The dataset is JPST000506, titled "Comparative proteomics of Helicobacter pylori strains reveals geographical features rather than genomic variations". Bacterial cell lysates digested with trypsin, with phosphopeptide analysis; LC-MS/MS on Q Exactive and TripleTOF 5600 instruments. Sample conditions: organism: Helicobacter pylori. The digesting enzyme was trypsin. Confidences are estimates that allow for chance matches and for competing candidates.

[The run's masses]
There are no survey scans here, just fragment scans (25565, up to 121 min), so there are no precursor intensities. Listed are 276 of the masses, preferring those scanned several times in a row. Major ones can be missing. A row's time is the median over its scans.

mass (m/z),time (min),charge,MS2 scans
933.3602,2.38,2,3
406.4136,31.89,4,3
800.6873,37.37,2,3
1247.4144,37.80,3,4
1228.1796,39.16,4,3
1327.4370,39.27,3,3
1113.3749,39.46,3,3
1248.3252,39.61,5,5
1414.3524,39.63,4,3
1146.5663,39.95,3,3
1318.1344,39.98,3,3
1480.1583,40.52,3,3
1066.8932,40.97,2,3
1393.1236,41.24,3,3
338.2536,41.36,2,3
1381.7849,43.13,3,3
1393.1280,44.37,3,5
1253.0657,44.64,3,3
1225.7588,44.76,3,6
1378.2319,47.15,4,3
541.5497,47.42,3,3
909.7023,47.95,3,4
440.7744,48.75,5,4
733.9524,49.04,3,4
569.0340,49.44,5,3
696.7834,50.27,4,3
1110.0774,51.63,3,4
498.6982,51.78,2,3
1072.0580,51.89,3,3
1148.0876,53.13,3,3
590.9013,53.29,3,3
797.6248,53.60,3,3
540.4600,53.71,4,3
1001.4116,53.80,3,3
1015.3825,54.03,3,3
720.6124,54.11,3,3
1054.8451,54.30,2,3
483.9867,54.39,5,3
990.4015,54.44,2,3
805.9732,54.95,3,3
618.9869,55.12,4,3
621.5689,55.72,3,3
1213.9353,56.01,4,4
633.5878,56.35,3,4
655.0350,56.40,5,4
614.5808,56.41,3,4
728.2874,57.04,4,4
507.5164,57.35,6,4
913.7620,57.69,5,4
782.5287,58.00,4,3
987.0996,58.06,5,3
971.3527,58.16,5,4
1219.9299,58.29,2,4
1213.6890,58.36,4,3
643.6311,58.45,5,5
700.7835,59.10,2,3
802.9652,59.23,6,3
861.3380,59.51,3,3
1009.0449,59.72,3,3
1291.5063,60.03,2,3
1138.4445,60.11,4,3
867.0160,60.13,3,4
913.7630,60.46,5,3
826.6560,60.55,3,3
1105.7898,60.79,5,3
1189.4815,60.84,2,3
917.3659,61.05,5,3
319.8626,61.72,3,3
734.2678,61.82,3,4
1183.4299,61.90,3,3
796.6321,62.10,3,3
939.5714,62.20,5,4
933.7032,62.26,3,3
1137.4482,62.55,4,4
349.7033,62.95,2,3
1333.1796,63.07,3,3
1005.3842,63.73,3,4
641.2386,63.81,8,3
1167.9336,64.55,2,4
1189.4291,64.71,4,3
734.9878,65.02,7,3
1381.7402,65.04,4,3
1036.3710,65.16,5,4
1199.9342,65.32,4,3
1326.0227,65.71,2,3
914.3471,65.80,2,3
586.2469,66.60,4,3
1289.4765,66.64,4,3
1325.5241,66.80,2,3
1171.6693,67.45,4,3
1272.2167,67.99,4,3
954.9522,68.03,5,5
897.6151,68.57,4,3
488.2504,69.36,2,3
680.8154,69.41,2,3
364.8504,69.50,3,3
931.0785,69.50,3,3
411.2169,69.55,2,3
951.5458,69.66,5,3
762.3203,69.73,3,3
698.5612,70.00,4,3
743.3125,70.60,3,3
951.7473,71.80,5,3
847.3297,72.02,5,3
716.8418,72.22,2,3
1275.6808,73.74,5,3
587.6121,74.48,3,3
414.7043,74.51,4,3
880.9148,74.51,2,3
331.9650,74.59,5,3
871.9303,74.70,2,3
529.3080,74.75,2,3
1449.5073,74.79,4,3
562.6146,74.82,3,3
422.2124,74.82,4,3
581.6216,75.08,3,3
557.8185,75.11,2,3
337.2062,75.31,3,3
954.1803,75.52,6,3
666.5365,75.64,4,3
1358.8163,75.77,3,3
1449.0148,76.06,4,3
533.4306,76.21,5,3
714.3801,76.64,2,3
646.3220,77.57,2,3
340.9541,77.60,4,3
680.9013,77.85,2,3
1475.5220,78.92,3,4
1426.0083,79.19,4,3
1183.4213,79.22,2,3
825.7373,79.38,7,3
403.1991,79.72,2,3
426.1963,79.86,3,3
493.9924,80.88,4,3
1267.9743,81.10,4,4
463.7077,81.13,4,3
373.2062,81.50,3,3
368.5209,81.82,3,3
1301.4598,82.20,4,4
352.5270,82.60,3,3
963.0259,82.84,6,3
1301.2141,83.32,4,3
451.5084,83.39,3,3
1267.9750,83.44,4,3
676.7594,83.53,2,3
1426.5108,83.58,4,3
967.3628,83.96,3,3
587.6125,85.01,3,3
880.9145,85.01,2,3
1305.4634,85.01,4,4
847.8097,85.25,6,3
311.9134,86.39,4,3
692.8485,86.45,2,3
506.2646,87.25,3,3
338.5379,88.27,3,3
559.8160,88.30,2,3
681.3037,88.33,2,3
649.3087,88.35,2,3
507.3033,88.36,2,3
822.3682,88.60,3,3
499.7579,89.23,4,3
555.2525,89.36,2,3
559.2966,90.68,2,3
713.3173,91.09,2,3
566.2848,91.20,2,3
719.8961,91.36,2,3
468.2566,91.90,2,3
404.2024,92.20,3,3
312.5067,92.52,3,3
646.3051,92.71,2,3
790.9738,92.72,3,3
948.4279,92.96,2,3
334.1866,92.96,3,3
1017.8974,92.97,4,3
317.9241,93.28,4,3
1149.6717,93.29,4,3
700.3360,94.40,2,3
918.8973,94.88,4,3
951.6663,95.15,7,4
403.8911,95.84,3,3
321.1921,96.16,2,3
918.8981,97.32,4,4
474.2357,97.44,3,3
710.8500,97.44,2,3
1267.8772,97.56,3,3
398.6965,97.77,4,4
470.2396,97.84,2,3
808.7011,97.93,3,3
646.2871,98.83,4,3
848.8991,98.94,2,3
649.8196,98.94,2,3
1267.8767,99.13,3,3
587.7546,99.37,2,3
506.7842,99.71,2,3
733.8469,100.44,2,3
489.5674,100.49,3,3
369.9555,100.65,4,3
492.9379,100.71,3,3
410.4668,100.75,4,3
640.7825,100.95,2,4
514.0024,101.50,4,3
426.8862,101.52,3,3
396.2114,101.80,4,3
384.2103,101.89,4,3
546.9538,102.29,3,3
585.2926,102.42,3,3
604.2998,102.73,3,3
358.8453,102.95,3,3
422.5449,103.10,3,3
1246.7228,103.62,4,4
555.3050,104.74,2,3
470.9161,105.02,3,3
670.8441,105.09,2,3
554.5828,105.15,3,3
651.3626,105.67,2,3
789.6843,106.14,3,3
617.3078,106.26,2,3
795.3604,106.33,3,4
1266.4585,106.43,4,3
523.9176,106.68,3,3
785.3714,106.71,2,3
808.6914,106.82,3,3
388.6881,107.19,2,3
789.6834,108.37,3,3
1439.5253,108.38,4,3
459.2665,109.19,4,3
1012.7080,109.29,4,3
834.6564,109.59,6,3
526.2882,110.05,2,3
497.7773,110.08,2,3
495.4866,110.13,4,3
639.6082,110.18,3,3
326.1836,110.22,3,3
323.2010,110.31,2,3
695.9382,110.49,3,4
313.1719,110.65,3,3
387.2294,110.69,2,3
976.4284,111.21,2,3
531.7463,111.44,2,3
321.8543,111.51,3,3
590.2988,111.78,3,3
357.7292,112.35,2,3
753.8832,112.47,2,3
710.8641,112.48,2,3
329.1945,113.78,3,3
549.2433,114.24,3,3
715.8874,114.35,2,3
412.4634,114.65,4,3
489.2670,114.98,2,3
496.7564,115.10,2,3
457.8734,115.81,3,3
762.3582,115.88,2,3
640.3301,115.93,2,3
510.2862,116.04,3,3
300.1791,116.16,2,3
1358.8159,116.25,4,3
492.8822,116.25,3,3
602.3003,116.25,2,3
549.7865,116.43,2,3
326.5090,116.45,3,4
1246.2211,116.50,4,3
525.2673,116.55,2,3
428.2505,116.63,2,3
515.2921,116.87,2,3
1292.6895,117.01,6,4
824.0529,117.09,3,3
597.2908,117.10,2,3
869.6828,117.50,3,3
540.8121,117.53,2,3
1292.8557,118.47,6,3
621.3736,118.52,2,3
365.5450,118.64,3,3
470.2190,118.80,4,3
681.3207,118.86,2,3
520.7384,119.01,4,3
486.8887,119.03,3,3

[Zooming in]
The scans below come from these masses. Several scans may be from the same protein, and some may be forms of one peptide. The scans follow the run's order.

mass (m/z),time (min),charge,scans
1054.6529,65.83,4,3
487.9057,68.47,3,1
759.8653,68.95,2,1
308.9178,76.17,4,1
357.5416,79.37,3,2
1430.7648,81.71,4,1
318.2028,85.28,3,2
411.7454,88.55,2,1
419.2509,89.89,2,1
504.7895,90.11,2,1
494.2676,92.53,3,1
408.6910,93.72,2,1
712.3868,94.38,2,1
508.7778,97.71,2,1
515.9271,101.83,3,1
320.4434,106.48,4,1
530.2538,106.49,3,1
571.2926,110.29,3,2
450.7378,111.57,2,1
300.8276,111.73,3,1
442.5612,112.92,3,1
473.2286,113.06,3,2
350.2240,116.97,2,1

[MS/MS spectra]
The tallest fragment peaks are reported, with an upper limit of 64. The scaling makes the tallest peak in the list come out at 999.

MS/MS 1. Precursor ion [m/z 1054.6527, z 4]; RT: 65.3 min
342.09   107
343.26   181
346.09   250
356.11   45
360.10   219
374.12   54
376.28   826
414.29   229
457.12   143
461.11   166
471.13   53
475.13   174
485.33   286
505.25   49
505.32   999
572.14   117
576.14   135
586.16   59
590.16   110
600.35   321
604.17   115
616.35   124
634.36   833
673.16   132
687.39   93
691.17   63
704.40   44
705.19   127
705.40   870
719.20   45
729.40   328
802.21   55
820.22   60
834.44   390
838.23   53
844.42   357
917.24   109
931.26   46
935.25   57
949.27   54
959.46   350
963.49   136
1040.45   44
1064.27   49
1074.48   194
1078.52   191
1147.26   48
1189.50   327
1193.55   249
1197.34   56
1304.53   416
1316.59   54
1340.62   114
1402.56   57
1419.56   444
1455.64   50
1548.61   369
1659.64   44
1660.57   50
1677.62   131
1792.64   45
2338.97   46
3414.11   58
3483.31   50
Annotated peaks: -
Leading candidate: no confident match

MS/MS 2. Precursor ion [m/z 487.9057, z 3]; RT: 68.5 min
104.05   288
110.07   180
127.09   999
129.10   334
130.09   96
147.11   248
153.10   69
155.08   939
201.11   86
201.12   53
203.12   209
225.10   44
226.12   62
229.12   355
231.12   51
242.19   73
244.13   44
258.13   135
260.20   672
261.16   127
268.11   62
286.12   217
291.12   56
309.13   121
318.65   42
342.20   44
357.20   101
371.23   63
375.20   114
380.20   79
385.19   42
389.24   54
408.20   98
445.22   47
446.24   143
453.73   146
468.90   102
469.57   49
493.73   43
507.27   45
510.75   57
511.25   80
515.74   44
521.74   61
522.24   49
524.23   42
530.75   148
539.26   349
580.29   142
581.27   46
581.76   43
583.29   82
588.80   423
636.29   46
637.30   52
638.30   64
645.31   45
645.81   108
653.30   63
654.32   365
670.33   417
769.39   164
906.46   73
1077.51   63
Annotated peaks: 127.09 [a2+], 155.08 [b2+], 588.80 [y11++], 670.33 [y6+], 654.32 [y12++], 539.26 [y10++], 129.10 [y1-H2O+], 104.05 [M immonium], 147.11 [y1+], 286.12 [b3+], 203.12 [internal-MV-CO], 110.07 [H immonium], 769.39 [y7+], 530.75 [y10-NH3++], 453.73 [y8++], 446.24 [y4+], 580.29 [y11-NH3++], 258.13 [a3+], 261.16 [y2+], 309.13 [internal-GNH], 375.20 [y3+], 645.81 [y12-NH3++], 468.90 [y13+++], 357.20 [a4+], 408.20 [internal-VGNH], 130.09 [y1-NH3+], 583.29 [y5+], 906.46 [y8+], 1077.51 [y10+], 653.30 [y6-NH3+], 268.11 [b3-H2O+], 510.75 [y9++], 231.12 [internal-MV], 445.22 [y8-NH3++], 636.29 [internal-PMVGNH], 645.31 [y12-H2O++], 244.13 [y2-NH3+], 225.10 [internal-SH], 385.19 [b4+]
Leading candidate: GPMVGNHVSHANNK (prob. 99%)
From: Large ribosomal subunit protein bL28 (rpmB, A0A086RV70)

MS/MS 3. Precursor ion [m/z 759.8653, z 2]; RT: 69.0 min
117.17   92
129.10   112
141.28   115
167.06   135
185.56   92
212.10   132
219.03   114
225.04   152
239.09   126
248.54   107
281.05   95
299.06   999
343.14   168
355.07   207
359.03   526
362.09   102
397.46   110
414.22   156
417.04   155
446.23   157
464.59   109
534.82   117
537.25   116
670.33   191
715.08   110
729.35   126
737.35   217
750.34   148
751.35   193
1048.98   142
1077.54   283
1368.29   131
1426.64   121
Annotated peaks: 751.35 [precursor-NH3++], 670.33 [y6+], 343.14 [b3+], 446.23 [y4+], 750.34 [b7+], 212.10 [b2+], 537.25 [b10++], 129.10 [y1-H2O+]
Leading candidate: (+57.02)-GPMVGNHVSHANNK (prob. 35%)
From: Large ribosomal subunit protein bL28 (rpmB, A0A086RV70), if the peptide is right

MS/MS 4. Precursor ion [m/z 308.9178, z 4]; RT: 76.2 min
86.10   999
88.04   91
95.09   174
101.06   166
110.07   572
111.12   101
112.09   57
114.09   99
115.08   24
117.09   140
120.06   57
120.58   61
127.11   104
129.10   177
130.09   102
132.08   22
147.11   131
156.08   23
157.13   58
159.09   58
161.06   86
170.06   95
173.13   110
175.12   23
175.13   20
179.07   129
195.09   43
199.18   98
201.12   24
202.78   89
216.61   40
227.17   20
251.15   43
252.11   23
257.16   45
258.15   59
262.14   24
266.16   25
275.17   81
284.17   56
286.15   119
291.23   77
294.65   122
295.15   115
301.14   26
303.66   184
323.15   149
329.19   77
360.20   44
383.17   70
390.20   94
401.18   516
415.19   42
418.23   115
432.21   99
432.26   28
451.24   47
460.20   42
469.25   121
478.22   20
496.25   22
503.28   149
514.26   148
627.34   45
Annotated peaks: 86.10 [L/I immonium], 110.07 [H immonium], 401.18 [b3+], 303.66 [y6++], 129.10 [y1-H2O+], 323.15 [internal-HGGA], 514.26 [b4+], 147.11 [y1+], 469.25 [y5+], 286.15 [b2+], 130.09 [y1-NH3+], 199.18 [internal-LI-CO], 88.04 [D immonium], 202.78 [y6+++], 383.17 [b3-H2O+], 112.09 [R-NH3 immonium], 284.17 [y2+], 627.34 [b5+], 360.20 [y7++], 251.15 [internal-IH], 195.09 [internal-HG], 266.16 [y2-H2O+], 252.11 [internal-HGG], 496.25 [b4-H2O+], 227.17 [internal-LI]
Leading candidate: REDLIHGGAHK (prob. 99%)
From: Tryptophan synthase beta chain (trpB, A0AAE7ATV5)

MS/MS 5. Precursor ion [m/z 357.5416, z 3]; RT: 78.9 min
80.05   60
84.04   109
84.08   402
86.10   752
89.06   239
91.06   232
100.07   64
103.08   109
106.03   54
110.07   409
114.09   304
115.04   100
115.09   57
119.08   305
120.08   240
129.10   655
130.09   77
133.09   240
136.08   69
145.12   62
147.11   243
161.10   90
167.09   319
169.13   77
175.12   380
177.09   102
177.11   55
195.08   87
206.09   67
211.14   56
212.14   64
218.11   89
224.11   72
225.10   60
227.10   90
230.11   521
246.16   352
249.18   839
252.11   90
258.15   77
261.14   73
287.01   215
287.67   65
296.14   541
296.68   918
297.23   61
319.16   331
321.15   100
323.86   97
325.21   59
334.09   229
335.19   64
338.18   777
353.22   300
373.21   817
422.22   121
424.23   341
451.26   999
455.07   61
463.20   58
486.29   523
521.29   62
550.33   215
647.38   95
Annotated peaks: 451.26 [y3+], 338.18 [y2+], 86.10 [L/I immonium], 296.14 [b2+], 110.07 [H immonium], 84.08 [K-NH3 immonium], 175.12 [y1+], 424.23 [b3+], 550.33 [y4+], 321.15 [y2-NH3+], 323.86 [y7+++], 647.38 [y5+], 261.14 [b4++], 136.08 [Y immonium], 521.29 [b4+]
Leading candidate: TH(+57.02)KPVIYR (prob. 55%); else (+57.02)-THKPVIYR (prob. 20%)
The site of the modification is ambiguous.
From: Isoleucine--tRNA ligase (ileS, P56456), if the peptide is right

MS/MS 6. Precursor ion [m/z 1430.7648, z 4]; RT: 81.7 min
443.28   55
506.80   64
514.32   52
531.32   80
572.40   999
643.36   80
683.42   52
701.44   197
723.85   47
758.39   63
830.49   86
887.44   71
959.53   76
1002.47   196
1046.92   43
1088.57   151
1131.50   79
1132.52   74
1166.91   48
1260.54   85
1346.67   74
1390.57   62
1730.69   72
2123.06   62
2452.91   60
Annotated peaks: -
Leading candidate: no confident match

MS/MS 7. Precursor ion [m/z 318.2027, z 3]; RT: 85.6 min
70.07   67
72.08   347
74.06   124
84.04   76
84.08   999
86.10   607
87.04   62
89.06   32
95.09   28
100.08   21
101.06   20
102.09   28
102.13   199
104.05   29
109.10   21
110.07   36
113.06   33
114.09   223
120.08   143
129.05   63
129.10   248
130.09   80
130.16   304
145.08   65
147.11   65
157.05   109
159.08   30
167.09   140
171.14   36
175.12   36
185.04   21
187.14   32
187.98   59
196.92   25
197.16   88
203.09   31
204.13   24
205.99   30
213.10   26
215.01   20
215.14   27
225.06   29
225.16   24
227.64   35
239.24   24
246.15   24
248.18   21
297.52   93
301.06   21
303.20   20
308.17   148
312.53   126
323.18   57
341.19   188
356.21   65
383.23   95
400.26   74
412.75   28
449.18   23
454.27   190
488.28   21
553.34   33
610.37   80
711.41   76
Annotated peaks: 84.08 [K-NH3 immonium], 86.10 [L/I immonium], 129.10 [y1-H2O+], 341.19 [y3+], 308.17 [internal-LGH], 312.53 [precursor-NH3+++], 74.06 [y1++], 130.09 [y1-NH3+], 711.41 [y7+], 356.21 [y7++], 147.11 [y1+], 323.18 [y3-H2O+], 110.07 [H immonium], 412.75 [y8++], 204.13 [y2+], 225.16 [b2-NH3+]
Leading candidate: KISLLGHGK (prob. 55%)
From: UDP-N-acetylmuramoylalanine--D-glutamate ligase (murD, O25236), if the peptide is right

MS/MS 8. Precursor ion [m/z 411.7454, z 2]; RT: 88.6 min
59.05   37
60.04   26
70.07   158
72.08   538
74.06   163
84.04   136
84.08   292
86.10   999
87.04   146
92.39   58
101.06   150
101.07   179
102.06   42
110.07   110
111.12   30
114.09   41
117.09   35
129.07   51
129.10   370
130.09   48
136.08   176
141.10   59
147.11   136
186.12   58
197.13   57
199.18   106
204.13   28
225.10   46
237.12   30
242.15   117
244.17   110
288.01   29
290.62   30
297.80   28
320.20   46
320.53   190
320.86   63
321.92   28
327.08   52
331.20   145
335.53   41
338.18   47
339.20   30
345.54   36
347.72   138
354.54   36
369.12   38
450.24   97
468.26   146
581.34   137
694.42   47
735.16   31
Annotated peaks: 86.10 [L/I immonium], 129.10 [y1-H2O+], 84.08 [K-NH3 immonium], 101.07 [a2+], 70.07 [P immonium], 468.26 [y4+], 331.20 [y3+], 347.72 [y6++], 581.34 [y5+], 147.11 [y1+], 242.15 [b3+], 110.07 [H immonium], 244.17 [y2+], 450.24 [y4-H2O+], 129.07 [b2+], 130.09 [y1-NH3+], 694.42 [y6+], 338.18 [internal-IHS], 225.10 [internal-HS], 60.04 [S immonium]
Leading candidate: GAIIHSPK (prob. 99%)
From: Protein hydE (F7218_07505, A0A7K1P1W0)

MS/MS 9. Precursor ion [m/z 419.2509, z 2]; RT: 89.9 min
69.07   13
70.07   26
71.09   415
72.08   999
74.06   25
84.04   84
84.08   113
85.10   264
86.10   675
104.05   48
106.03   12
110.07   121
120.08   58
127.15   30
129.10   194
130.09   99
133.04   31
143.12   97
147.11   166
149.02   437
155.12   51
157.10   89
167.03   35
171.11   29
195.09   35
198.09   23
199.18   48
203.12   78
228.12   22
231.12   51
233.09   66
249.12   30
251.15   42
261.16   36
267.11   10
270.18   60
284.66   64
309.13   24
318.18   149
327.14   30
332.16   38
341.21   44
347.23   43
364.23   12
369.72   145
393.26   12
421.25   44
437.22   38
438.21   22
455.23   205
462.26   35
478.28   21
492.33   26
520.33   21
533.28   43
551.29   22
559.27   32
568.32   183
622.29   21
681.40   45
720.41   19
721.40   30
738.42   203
Annotated peaks: 72.08 [V immonium], 86.10 [L/I immonium], 455.23 [y4+], 738.42 [y7+], 129.10 [a2+], 568.32 [y5+], 147.11 [y1+], 318.18 [y3+], 369.72 [y7++], 110.07 [H immonium], 84.08 [K-NH3 immonium], 130.09 [y1-NH3+], 143.12 [internal-GI-CO], 157.10 [b2+], 284.66 [y5++], 270.18 [b3+], 681.40 [y6+], 341.21 [y6++], 421.25 [internal-GILH], 251.15 [internal-LH], 437.22 [y4-H2O+], 261.16 [y2+], 195.09 [internal-HG], 171.11 [internal-GI], 492.33 [a5+], 309.13 [internal-HGN], 438.21 [y4-NH3+], 551.29 [y5-NH3+], 228.12 [y4++], 520.33 [b5+], 364.23 [internal-ILH]
Leading candidate: VGILHGNK (prob. 99%)
From: Tryptophan synthase beta chain (trpB, A0AAE7ATV5)

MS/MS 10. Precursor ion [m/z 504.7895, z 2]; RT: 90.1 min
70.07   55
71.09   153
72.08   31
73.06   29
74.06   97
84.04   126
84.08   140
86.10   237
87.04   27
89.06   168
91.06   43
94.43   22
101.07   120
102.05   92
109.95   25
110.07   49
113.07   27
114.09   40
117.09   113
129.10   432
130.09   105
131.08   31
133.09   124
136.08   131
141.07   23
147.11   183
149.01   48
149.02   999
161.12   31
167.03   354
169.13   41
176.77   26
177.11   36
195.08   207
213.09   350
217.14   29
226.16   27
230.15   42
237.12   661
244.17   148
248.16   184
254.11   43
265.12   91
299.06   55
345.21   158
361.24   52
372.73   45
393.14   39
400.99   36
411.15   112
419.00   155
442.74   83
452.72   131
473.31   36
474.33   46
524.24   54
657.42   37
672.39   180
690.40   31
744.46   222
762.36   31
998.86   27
Annotated peaks: 237.12 [a2+], 129.10 [y1-H2O+], 86.10 [L/I immonium], 744.46 [y7+], 248.16 [y2+], 147.11 [y1+], 345.21 [y3+], 84.08 [K-NH3 immonium], 136.08 [Y immonium], 130.09 [y1-NH3+], 74.06 [a1+], 265.12 [b2+], 70.07 [P immonium], 372.73 [y7++], 230.15 [y2-H2O+], 657.42 [y6+], 473.31 [y4+]
Leading candidate: TYSAIKPTK (prob. 99%)
From: Peptidase M23 (BB468_00140, A0AB36S473)

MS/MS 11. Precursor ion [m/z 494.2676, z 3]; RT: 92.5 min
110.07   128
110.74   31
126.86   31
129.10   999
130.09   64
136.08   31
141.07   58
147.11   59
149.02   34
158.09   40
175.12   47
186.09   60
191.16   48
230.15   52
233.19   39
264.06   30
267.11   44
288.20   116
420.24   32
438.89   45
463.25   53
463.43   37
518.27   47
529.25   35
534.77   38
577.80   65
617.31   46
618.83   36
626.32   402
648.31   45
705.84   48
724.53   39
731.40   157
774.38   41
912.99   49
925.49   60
Annotated peaks: 626.32 [y10++], 731.40 [y6+], 110.07 [H immonium], 288.20 [y2+], 577.80 [y9++], 925.49 [y7+], 463.25 [y7++], 230.15 [b2+], 175.12 [y1+], 518.27 [y8-H2O++], 617.31 [y10-H2O++], 158.09 [y1-NH3+]
Leading candidate: TKPTQH(+57.02)SVQELR (prob. 75%)
From: CTP synthase (pyrG, Q9ZM99), if the peptide is right

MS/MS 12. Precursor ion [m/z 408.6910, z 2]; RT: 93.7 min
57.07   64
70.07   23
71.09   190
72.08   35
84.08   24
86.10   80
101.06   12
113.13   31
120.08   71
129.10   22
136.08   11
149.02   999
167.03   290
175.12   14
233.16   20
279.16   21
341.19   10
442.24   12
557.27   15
Annotated peaks: -
Leading candidate: not identified

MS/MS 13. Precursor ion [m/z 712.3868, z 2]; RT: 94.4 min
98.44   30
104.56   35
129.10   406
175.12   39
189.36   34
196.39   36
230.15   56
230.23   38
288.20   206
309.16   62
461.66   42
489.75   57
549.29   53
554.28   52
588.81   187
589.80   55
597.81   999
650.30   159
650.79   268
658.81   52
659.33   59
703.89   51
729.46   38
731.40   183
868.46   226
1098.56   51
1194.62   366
Annotated peaks: 597.81 [y10++], 1194.62 [y10+], 868.46 [y7+], 288.20 [y2+], 588.81 [y10-H2O++], 731.40 [y6+], 230.15 [b2+], 549.29 [y9++], 175.12 [y1+]
Leading candidate: TKPTQHSVQELR (prob. 99%)
From: CTP synthase (pyrG, Q9ZM99)

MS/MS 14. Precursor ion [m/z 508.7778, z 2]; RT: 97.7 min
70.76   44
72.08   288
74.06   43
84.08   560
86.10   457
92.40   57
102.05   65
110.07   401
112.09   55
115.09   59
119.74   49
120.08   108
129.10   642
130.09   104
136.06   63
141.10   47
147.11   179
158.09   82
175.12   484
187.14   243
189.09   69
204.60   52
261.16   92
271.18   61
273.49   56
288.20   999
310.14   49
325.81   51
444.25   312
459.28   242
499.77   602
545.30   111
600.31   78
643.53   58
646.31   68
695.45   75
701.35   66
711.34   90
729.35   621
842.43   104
Annotated peaks: 288.20 [y2+], 729.35 [b6+], 499.77 [precursor-H2O++], 175.12 [y1+], 86.10 [L/I immonium], 444.25 [y7++], 72.08 [V immonium], 545.30 [y4+], 842.43 [b7+], 711.34 [b6-H2O+], 158.09 [y1-NH3+], 600.31 [b5+], 189.09 [a2+], 701.35 [a6+], 102.05 [a1+], 271.18 [y2-NH3+], 112.09 [R-NH3 immonium]
Leading candidate: ESVRQELR (prob. 80%)
From: Membrane protein (AA977_01415, A0A1A9HDM2), if the peptide is right

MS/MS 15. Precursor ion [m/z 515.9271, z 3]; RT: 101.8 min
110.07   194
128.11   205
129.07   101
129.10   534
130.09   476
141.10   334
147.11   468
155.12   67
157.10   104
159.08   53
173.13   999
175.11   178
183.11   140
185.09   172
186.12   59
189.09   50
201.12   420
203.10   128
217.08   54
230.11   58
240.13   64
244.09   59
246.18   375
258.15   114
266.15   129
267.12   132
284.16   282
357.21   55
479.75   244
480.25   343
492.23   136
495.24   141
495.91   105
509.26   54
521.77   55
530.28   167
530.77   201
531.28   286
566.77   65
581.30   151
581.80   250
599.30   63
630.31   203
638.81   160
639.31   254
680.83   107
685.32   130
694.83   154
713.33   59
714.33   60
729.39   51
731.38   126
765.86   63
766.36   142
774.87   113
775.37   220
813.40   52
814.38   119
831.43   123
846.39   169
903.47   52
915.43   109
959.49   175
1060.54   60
Annotated peaks: 129.10 [y1-H2O+], 130.09 [y1-NH3+], 147.11 [y1+], 246.18 [y2+], 110.07 [H immonium], 846.39 [y7+], 492.23 [y8++], 680.83 [y11++], 599.30 [y10++], 186.12 [b1+], 357.21 [y3-NH3+]
Leading candidate: (+57.02)-KYTIHDENNQVK (prob. 60%); else K(+57.02)YTIHDENNQVK (prob. 30%)
The site of the modification is ambiguous.
From: Small ribosomal subunit protein uS17 (rpsQ, P66449)

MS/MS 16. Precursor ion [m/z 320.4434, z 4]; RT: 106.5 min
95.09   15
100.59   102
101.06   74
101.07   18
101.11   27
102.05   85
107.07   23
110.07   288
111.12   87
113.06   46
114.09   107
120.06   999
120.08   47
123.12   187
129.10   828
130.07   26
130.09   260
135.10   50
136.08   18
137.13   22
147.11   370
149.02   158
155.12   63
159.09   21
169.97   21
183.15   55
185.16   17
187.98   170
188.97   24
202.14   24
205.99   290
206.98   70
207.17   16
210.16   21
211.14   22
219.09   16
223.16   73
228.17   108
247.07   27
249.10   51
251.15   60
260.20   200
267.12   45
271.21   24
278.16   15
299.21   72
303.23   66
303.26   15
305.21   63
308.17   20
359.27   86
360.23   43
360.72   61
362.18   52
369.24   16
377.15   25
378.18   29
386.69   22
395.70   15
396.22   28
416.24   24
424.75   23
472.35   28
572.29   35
Annotated peaks: 129.10 [y1-H2O+], 147.11 [y1+], 110.07 [H immonium], 130.09 [y1-NH3+], 260.20 [y2+], 228.17 [b2+], 359.27 [y3+], 102.05 [E immonium], 299.21 [b3+], 305.21 [y5++], 360.72 [y6-NH3++], 396.22 [b4-NH3+], 472.35 [y4+], 101.11 [a1+], 271.21 [a3+], 424.75 [y7-H2O++], 211.14 [b2-NH3+], 210.16 [b2-H2O+], 101.07 [Q immonium], 395.70 [b7-NH3++]
Leading candidate: KVANEQHIVLK (prob. 99%)
From: Aminodeoxyfutalosine nucleosidase (A0A6F8EHE3)

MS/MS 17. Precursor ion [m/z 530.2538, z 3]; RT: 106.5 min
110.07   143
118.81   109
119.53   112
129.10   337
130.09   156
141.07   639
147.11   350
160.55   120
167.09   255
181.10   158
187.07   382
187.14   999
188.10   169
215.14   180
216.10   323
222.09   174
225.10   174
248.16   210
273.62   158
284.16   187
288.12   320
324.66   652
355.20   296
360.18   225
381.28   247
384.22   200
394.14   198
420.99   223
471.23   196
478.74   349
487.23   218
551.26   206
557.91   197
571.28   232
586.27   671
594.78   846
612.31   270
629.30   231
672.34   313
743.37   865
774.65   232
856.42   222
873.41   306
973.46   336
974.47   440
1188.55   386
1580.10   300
Annotated peaks: 743.37 [y6+], 594.78 [y10++], 586.27 [y10-NH3++], 1188.55 [y10+], 187.07 [b2+], 147.11 [y1+], 129.10 [y1-H2O+], 973.46 [y8+], 288.12 [b3+], 672.34 [y5+], 571.28 [y4+], 360.18 [y3-NH3+], 487.23 [y8++], 248.16 [y2+], 130.09 [y1-NH3+], 110.07 [H immonium]
Leading candidate: ADTINTTEATH(+57.02)ETK (prob. 65%); else ADTINTTEATHE(+57.02)TK (prob. 10%)
The site of the modification is ambiguous.
From: a variant or close relative of Cag pathogenicity island protein (cag1, A5JGK2), if the peptide is right

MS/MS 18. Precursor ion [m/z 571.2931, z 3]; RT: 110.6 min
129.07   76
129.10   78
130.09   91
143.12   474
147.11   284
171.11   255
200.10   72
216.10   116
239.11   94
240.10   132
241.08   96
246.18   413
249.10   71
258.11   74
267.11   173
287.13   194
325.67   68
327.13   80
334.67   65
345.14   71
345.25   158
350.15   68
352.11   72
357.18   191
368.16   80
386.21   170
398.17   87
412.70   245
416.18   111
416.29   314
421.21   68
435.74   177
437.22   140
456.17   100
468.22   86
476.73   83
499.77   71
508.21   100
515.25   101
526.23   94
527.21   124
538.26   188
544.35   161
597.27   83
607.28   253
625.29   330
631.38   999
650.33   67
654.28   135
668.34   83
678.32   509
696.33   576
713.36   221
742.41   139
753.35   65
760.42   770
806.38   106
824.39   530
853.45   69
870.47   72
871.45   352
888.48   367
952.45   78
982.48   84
Annotated peaks: 696.33 [y5-NH3+], 824.39 [y6-H2O+], 143.12 [a1+], 171.11 [b1+], 412.70 [y6-H2O++], 713.36 [y5+], 357.18 [y5++], 435.74 [b7++], 742.41 [b6+], 982.48 [b8-NH3+], 476.73 [y7-H2O++], 952.45 [y7-H2O+], 870.47 [b7+], 853.45 [b7-NH3+]
Leading candidate: (+57.02)-LAKEKDQEEFVYR (prob. 35%)
From: DUF262 domain-containing protein (A0A6F8ESV2), if the peptide is right

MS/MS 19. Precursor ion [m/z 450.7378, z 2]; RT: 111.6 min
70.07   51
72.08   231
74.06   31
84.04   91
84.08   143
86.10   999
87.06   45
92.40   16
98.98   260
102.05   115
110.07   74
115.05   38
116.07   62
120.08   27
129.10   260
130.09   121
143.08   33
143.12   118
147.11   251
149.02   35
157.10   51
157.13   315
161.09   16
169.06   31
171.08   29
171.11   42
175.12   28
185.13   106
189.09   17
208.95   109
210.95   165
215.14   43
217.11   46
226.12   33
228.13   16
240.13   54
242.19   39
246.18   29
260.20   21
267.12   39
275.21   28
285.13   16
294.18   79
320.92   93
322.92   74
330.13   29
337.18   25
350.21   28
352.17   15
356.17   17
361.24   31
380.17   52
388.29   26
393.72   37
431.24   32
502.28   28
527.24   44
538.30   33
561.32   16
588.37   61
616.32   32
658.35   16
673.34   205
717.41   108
Annotated peaks: 86.10 [L/I immonium], 129.10 [y1-H2O+], 147.11 [y1+], 673.34 [y6+], 84.08 [K-NH3 immonium], 130.09 [y1-NH3+], 294.18 [y2+], 110.07 [H immonium], 380.17 [internal-GNAH], 87.06 [a2+], 115.05 [b2+], 393.72 [y7++], 431.24 [y3+], 616.32 [y5+], 502.28 [y4+], 120.08 [F immonium], 356.17 [internal-AHF], 228.13 [b3+]
Leading candidate: GGLGNAHFK (prob. 99%)
From: GTPase Obg (obg, Q9ZMD3)

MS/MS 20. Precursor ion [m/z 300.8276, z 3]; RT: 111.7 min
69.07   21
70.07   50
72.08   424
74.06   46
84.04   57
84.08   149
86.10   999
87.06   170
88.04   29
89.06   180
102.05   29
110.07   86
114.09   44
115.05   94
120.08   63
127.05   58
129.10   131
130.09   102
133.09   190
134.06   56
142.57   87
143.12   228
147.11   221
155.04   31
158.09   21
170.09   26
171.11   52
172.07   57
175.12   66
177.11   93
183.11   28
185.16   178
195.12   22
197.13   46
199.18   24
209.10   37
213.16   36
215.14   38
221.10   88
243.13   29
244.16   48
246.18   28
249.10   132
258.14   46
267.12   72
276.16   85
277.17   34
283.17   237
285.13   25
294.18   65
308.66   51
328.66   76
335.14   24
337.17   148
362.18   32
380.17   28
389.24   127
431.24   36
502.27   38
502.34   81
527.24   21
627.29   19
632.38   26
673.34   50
The same neutral mass as scan 19, in a different charge state and at about the same time. Shared peaks include scan 19's b2+, y1+, y2+, y3+ and y6+.
Annotated peaks: 86.10 [L/I immonium], 147.11 [y1+], 87.06 [a2+], 84.08 [K-NH3 immonium], 337.17 [y6++], 129.10 [y1-H2O+], 130.09 [y1-NH3+], 115.05 [b2+], 110.07 [H immonium], 328.66 [y6-NH3++], 294.18 [y2+], 120.08 [F immonium], 308.66 [y5++], 673.34 [y6+], 74.06 [y1++], 431.24 [y3+], 380.17 [internal-GNAH]
Leading candidate: GGLGNAHFK (prob. 99%)
From: GTPase Obg (obg, Q9ZMD3)

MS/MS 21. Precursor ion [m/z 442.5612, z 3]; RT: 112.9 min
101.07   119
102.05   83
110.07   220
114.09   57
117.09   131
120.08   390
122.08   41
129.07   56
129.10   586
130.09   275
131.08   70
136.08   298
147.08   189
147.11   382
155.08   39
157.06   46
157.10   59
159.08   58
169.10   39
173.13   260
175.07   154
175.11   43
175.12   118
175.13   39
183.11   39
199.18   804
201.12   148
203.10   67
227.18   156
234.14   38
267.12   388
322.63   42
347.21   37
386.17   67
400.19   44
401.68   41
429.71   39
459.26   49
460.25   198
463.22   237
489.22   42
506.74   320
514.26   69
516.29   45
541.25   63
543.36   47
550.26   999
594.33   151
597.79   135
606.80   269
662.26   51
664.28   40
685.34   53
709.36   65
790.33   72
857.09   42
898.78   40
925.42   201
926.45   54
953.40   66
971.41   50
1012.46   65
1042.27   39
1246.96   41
Annotated peaks: 550.26 [y9++], 199.18 [a2+], 129.10 [y1-H2O+], 147.11 [y1+], 506.74 [y8++], 136.08 [Y immonium], 130.09 [y1-NH3+], 606.80 [y10++], 173.13 [internal-LS-CO], 463.22 [y7++], 925.42 [y7+], 147.08 [y2-NH3++], 227.18 [b2+], 175.07 [internal-SS], 594.33 [y4+], 201.12 [internal-LS], 597.79 [y10-H2O++], 101.07 [Q immonium], 102.05 [E immonium], 709.36 [y5+], 1012.46 [y8+], 541.25 [y9-H2O++], 157.06 [internal-SS-H2O], 400.19 [internal-DRQ], 183.11 [internal-LS-H2O]
Leading candidate: LLSSSEDRQYK (prob. 99%)
From: 3,4-dihydroxy-2-butanone 4-phosphate synthase (ribB, A0A1Q9J9M0)

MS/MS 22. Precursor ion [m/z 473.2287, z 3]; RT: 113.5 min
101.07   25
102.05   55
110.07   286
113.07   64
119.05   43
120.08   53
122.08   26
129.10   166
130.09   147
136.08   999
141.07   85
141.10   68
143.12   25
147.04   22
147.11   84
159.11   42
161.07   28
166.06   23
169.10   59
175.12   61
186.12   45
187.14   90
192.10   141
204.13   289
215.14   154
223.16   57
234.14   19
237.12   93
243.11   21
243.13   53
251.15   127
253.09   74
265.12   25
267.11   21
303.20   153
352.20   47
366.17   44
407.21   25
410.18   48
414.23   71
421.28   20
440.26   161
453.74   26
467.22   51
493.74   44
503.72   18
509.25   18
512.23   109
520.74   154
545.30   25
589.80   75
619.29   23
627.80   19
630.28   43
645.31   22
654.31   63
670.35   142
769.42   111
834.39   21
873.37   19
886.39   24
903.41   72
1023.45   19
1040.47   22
Annotated peaks: -
Leading candidate: no confident match

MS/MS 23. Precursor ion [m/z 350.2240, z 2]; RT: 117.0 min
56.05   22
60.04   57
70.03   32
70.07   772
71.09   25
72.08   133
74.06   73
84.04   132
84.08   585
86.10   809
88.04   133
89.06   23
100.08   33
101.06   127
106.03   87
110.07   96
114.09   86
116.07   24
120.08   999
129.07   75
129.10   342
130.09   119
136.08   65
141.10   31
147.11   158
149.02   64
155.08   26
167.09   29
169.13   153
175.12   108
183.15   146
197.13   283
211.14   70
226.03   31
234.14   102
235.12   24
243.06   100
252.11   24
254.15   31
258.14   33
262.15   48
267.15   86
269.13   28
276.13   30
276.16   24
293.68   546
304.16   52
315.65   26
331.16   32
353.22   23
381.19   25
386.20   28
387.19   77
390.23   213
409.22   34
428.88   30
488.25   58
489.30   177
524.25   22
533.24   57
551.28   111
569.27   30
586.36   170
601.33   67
Annotated peaks: 86.10 [L/I immonium], 70.07 [P immonium], 84.08 [K-NH3 immonium], 293.68 [y6++], 129.10 [y1-H2O+], 197.13 [internal-PV], 390.23 [y4+], 489.30 [y5+], 586.36 [y6+], 147.11 [y1+], 169.13 [internal-PV-CO], 183.15 [a2+], 72.08 [V immonium], 130.09 [y1-NH3+], 234.14 [y2+], 211.14 [b2+], 60.04 [S immonium], 254.15 [internal-PVG], 353.22 [internal-PVGV]
Leading candidate: LPVGVSK (prob. 80%)
From: Cobalt-zinc-cadmium resistance protein (NCTC13094_00981, A0A377RRZ7), if the peptide is right

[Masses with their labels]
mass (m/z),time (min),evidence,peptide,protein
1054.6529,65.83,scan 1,unknown,-
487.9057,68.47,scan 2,GPMVGNHVSHANNK,rpmB
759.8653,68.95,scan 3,(+57.02)-GPMVGNHVSHANNK (only a guess),"rpmB, if the peptide is right"
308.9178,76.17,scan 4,REDLIHGGAHK,trpB
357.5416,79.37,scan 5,TH(+57.02)KPVIYR (uncertain),"ileS, if the peptide is right"
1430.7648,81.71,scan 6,unknown,-
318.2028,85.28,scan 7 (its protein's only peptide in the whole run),KISLLGHGK (uncertain),"murD, if the peptide is right (rests on one peptide)"
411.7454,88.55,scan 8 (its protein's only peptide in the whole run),GAIIHSPK,Protein hydE (A0A7K1P1W0) (rests on one peptide)
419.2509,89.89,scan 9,VGILHGNK,trpB
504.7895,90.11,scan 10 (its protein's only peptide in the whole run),TYSAIKPTK,Peptidase M23 (A0AB36S473) (rests on one peptide)
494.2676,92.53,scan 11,TKPTQH(+57.02)SVQELR (uncertain),"pyrG, if the peptide is right"
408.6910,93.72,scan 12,unknown,-
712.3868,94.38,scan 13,TKPTQHSVQELR,pyrG
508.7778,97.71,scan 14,ESVRQELR (uncertain),"Membrane protein (A0A1A9HDM2), if the peptide is right"
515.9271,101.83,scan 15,(+57.02)-KYTIHDENNQVK (site uncertain),rpsQ
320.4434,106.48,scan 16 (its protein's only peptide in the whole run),KVANEQHIVLK,Aminodeoxyfutalosine nucleosidase (A0A6F8EHE3) (rests on one peptide)
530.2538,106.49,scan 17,ADTINTTEATH(+57.02)ETK (uncertain),"a variant or close relative of cag1, if the peptide is right"
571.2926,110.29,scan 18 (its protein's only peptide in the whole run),(+57.02)-LAKEKDQEEFVYR (only a guess),"DUF262 domain-containing protein (A0A6F8ESV2), if the peptide is right (rests on one peptide)"
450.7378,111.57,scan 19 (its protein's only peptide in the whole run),GGLGNAHFK,obg (rests on one peptide)
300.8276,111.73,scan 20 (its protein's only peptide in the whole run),GGLGNAHFK,obg (rests on one peptide)
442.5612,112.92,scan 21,LLSSSEDRQYK,ribB
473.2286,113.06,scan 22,unknown,-
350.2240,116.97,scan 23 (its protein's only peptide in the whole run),LPVGVSK (uncertain),"Cobalt-zinc-cadmium resistance protein (A0A377RRZ7), if the peptide is right (rests on one peptide)"

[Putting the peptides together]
- Scans 4 and 9: 2 peptides of Tryptophan synthase beta chain (trpB, A0AAE7ATV5). These scans cover residues 75-85 and 274-281 of its 393 residues.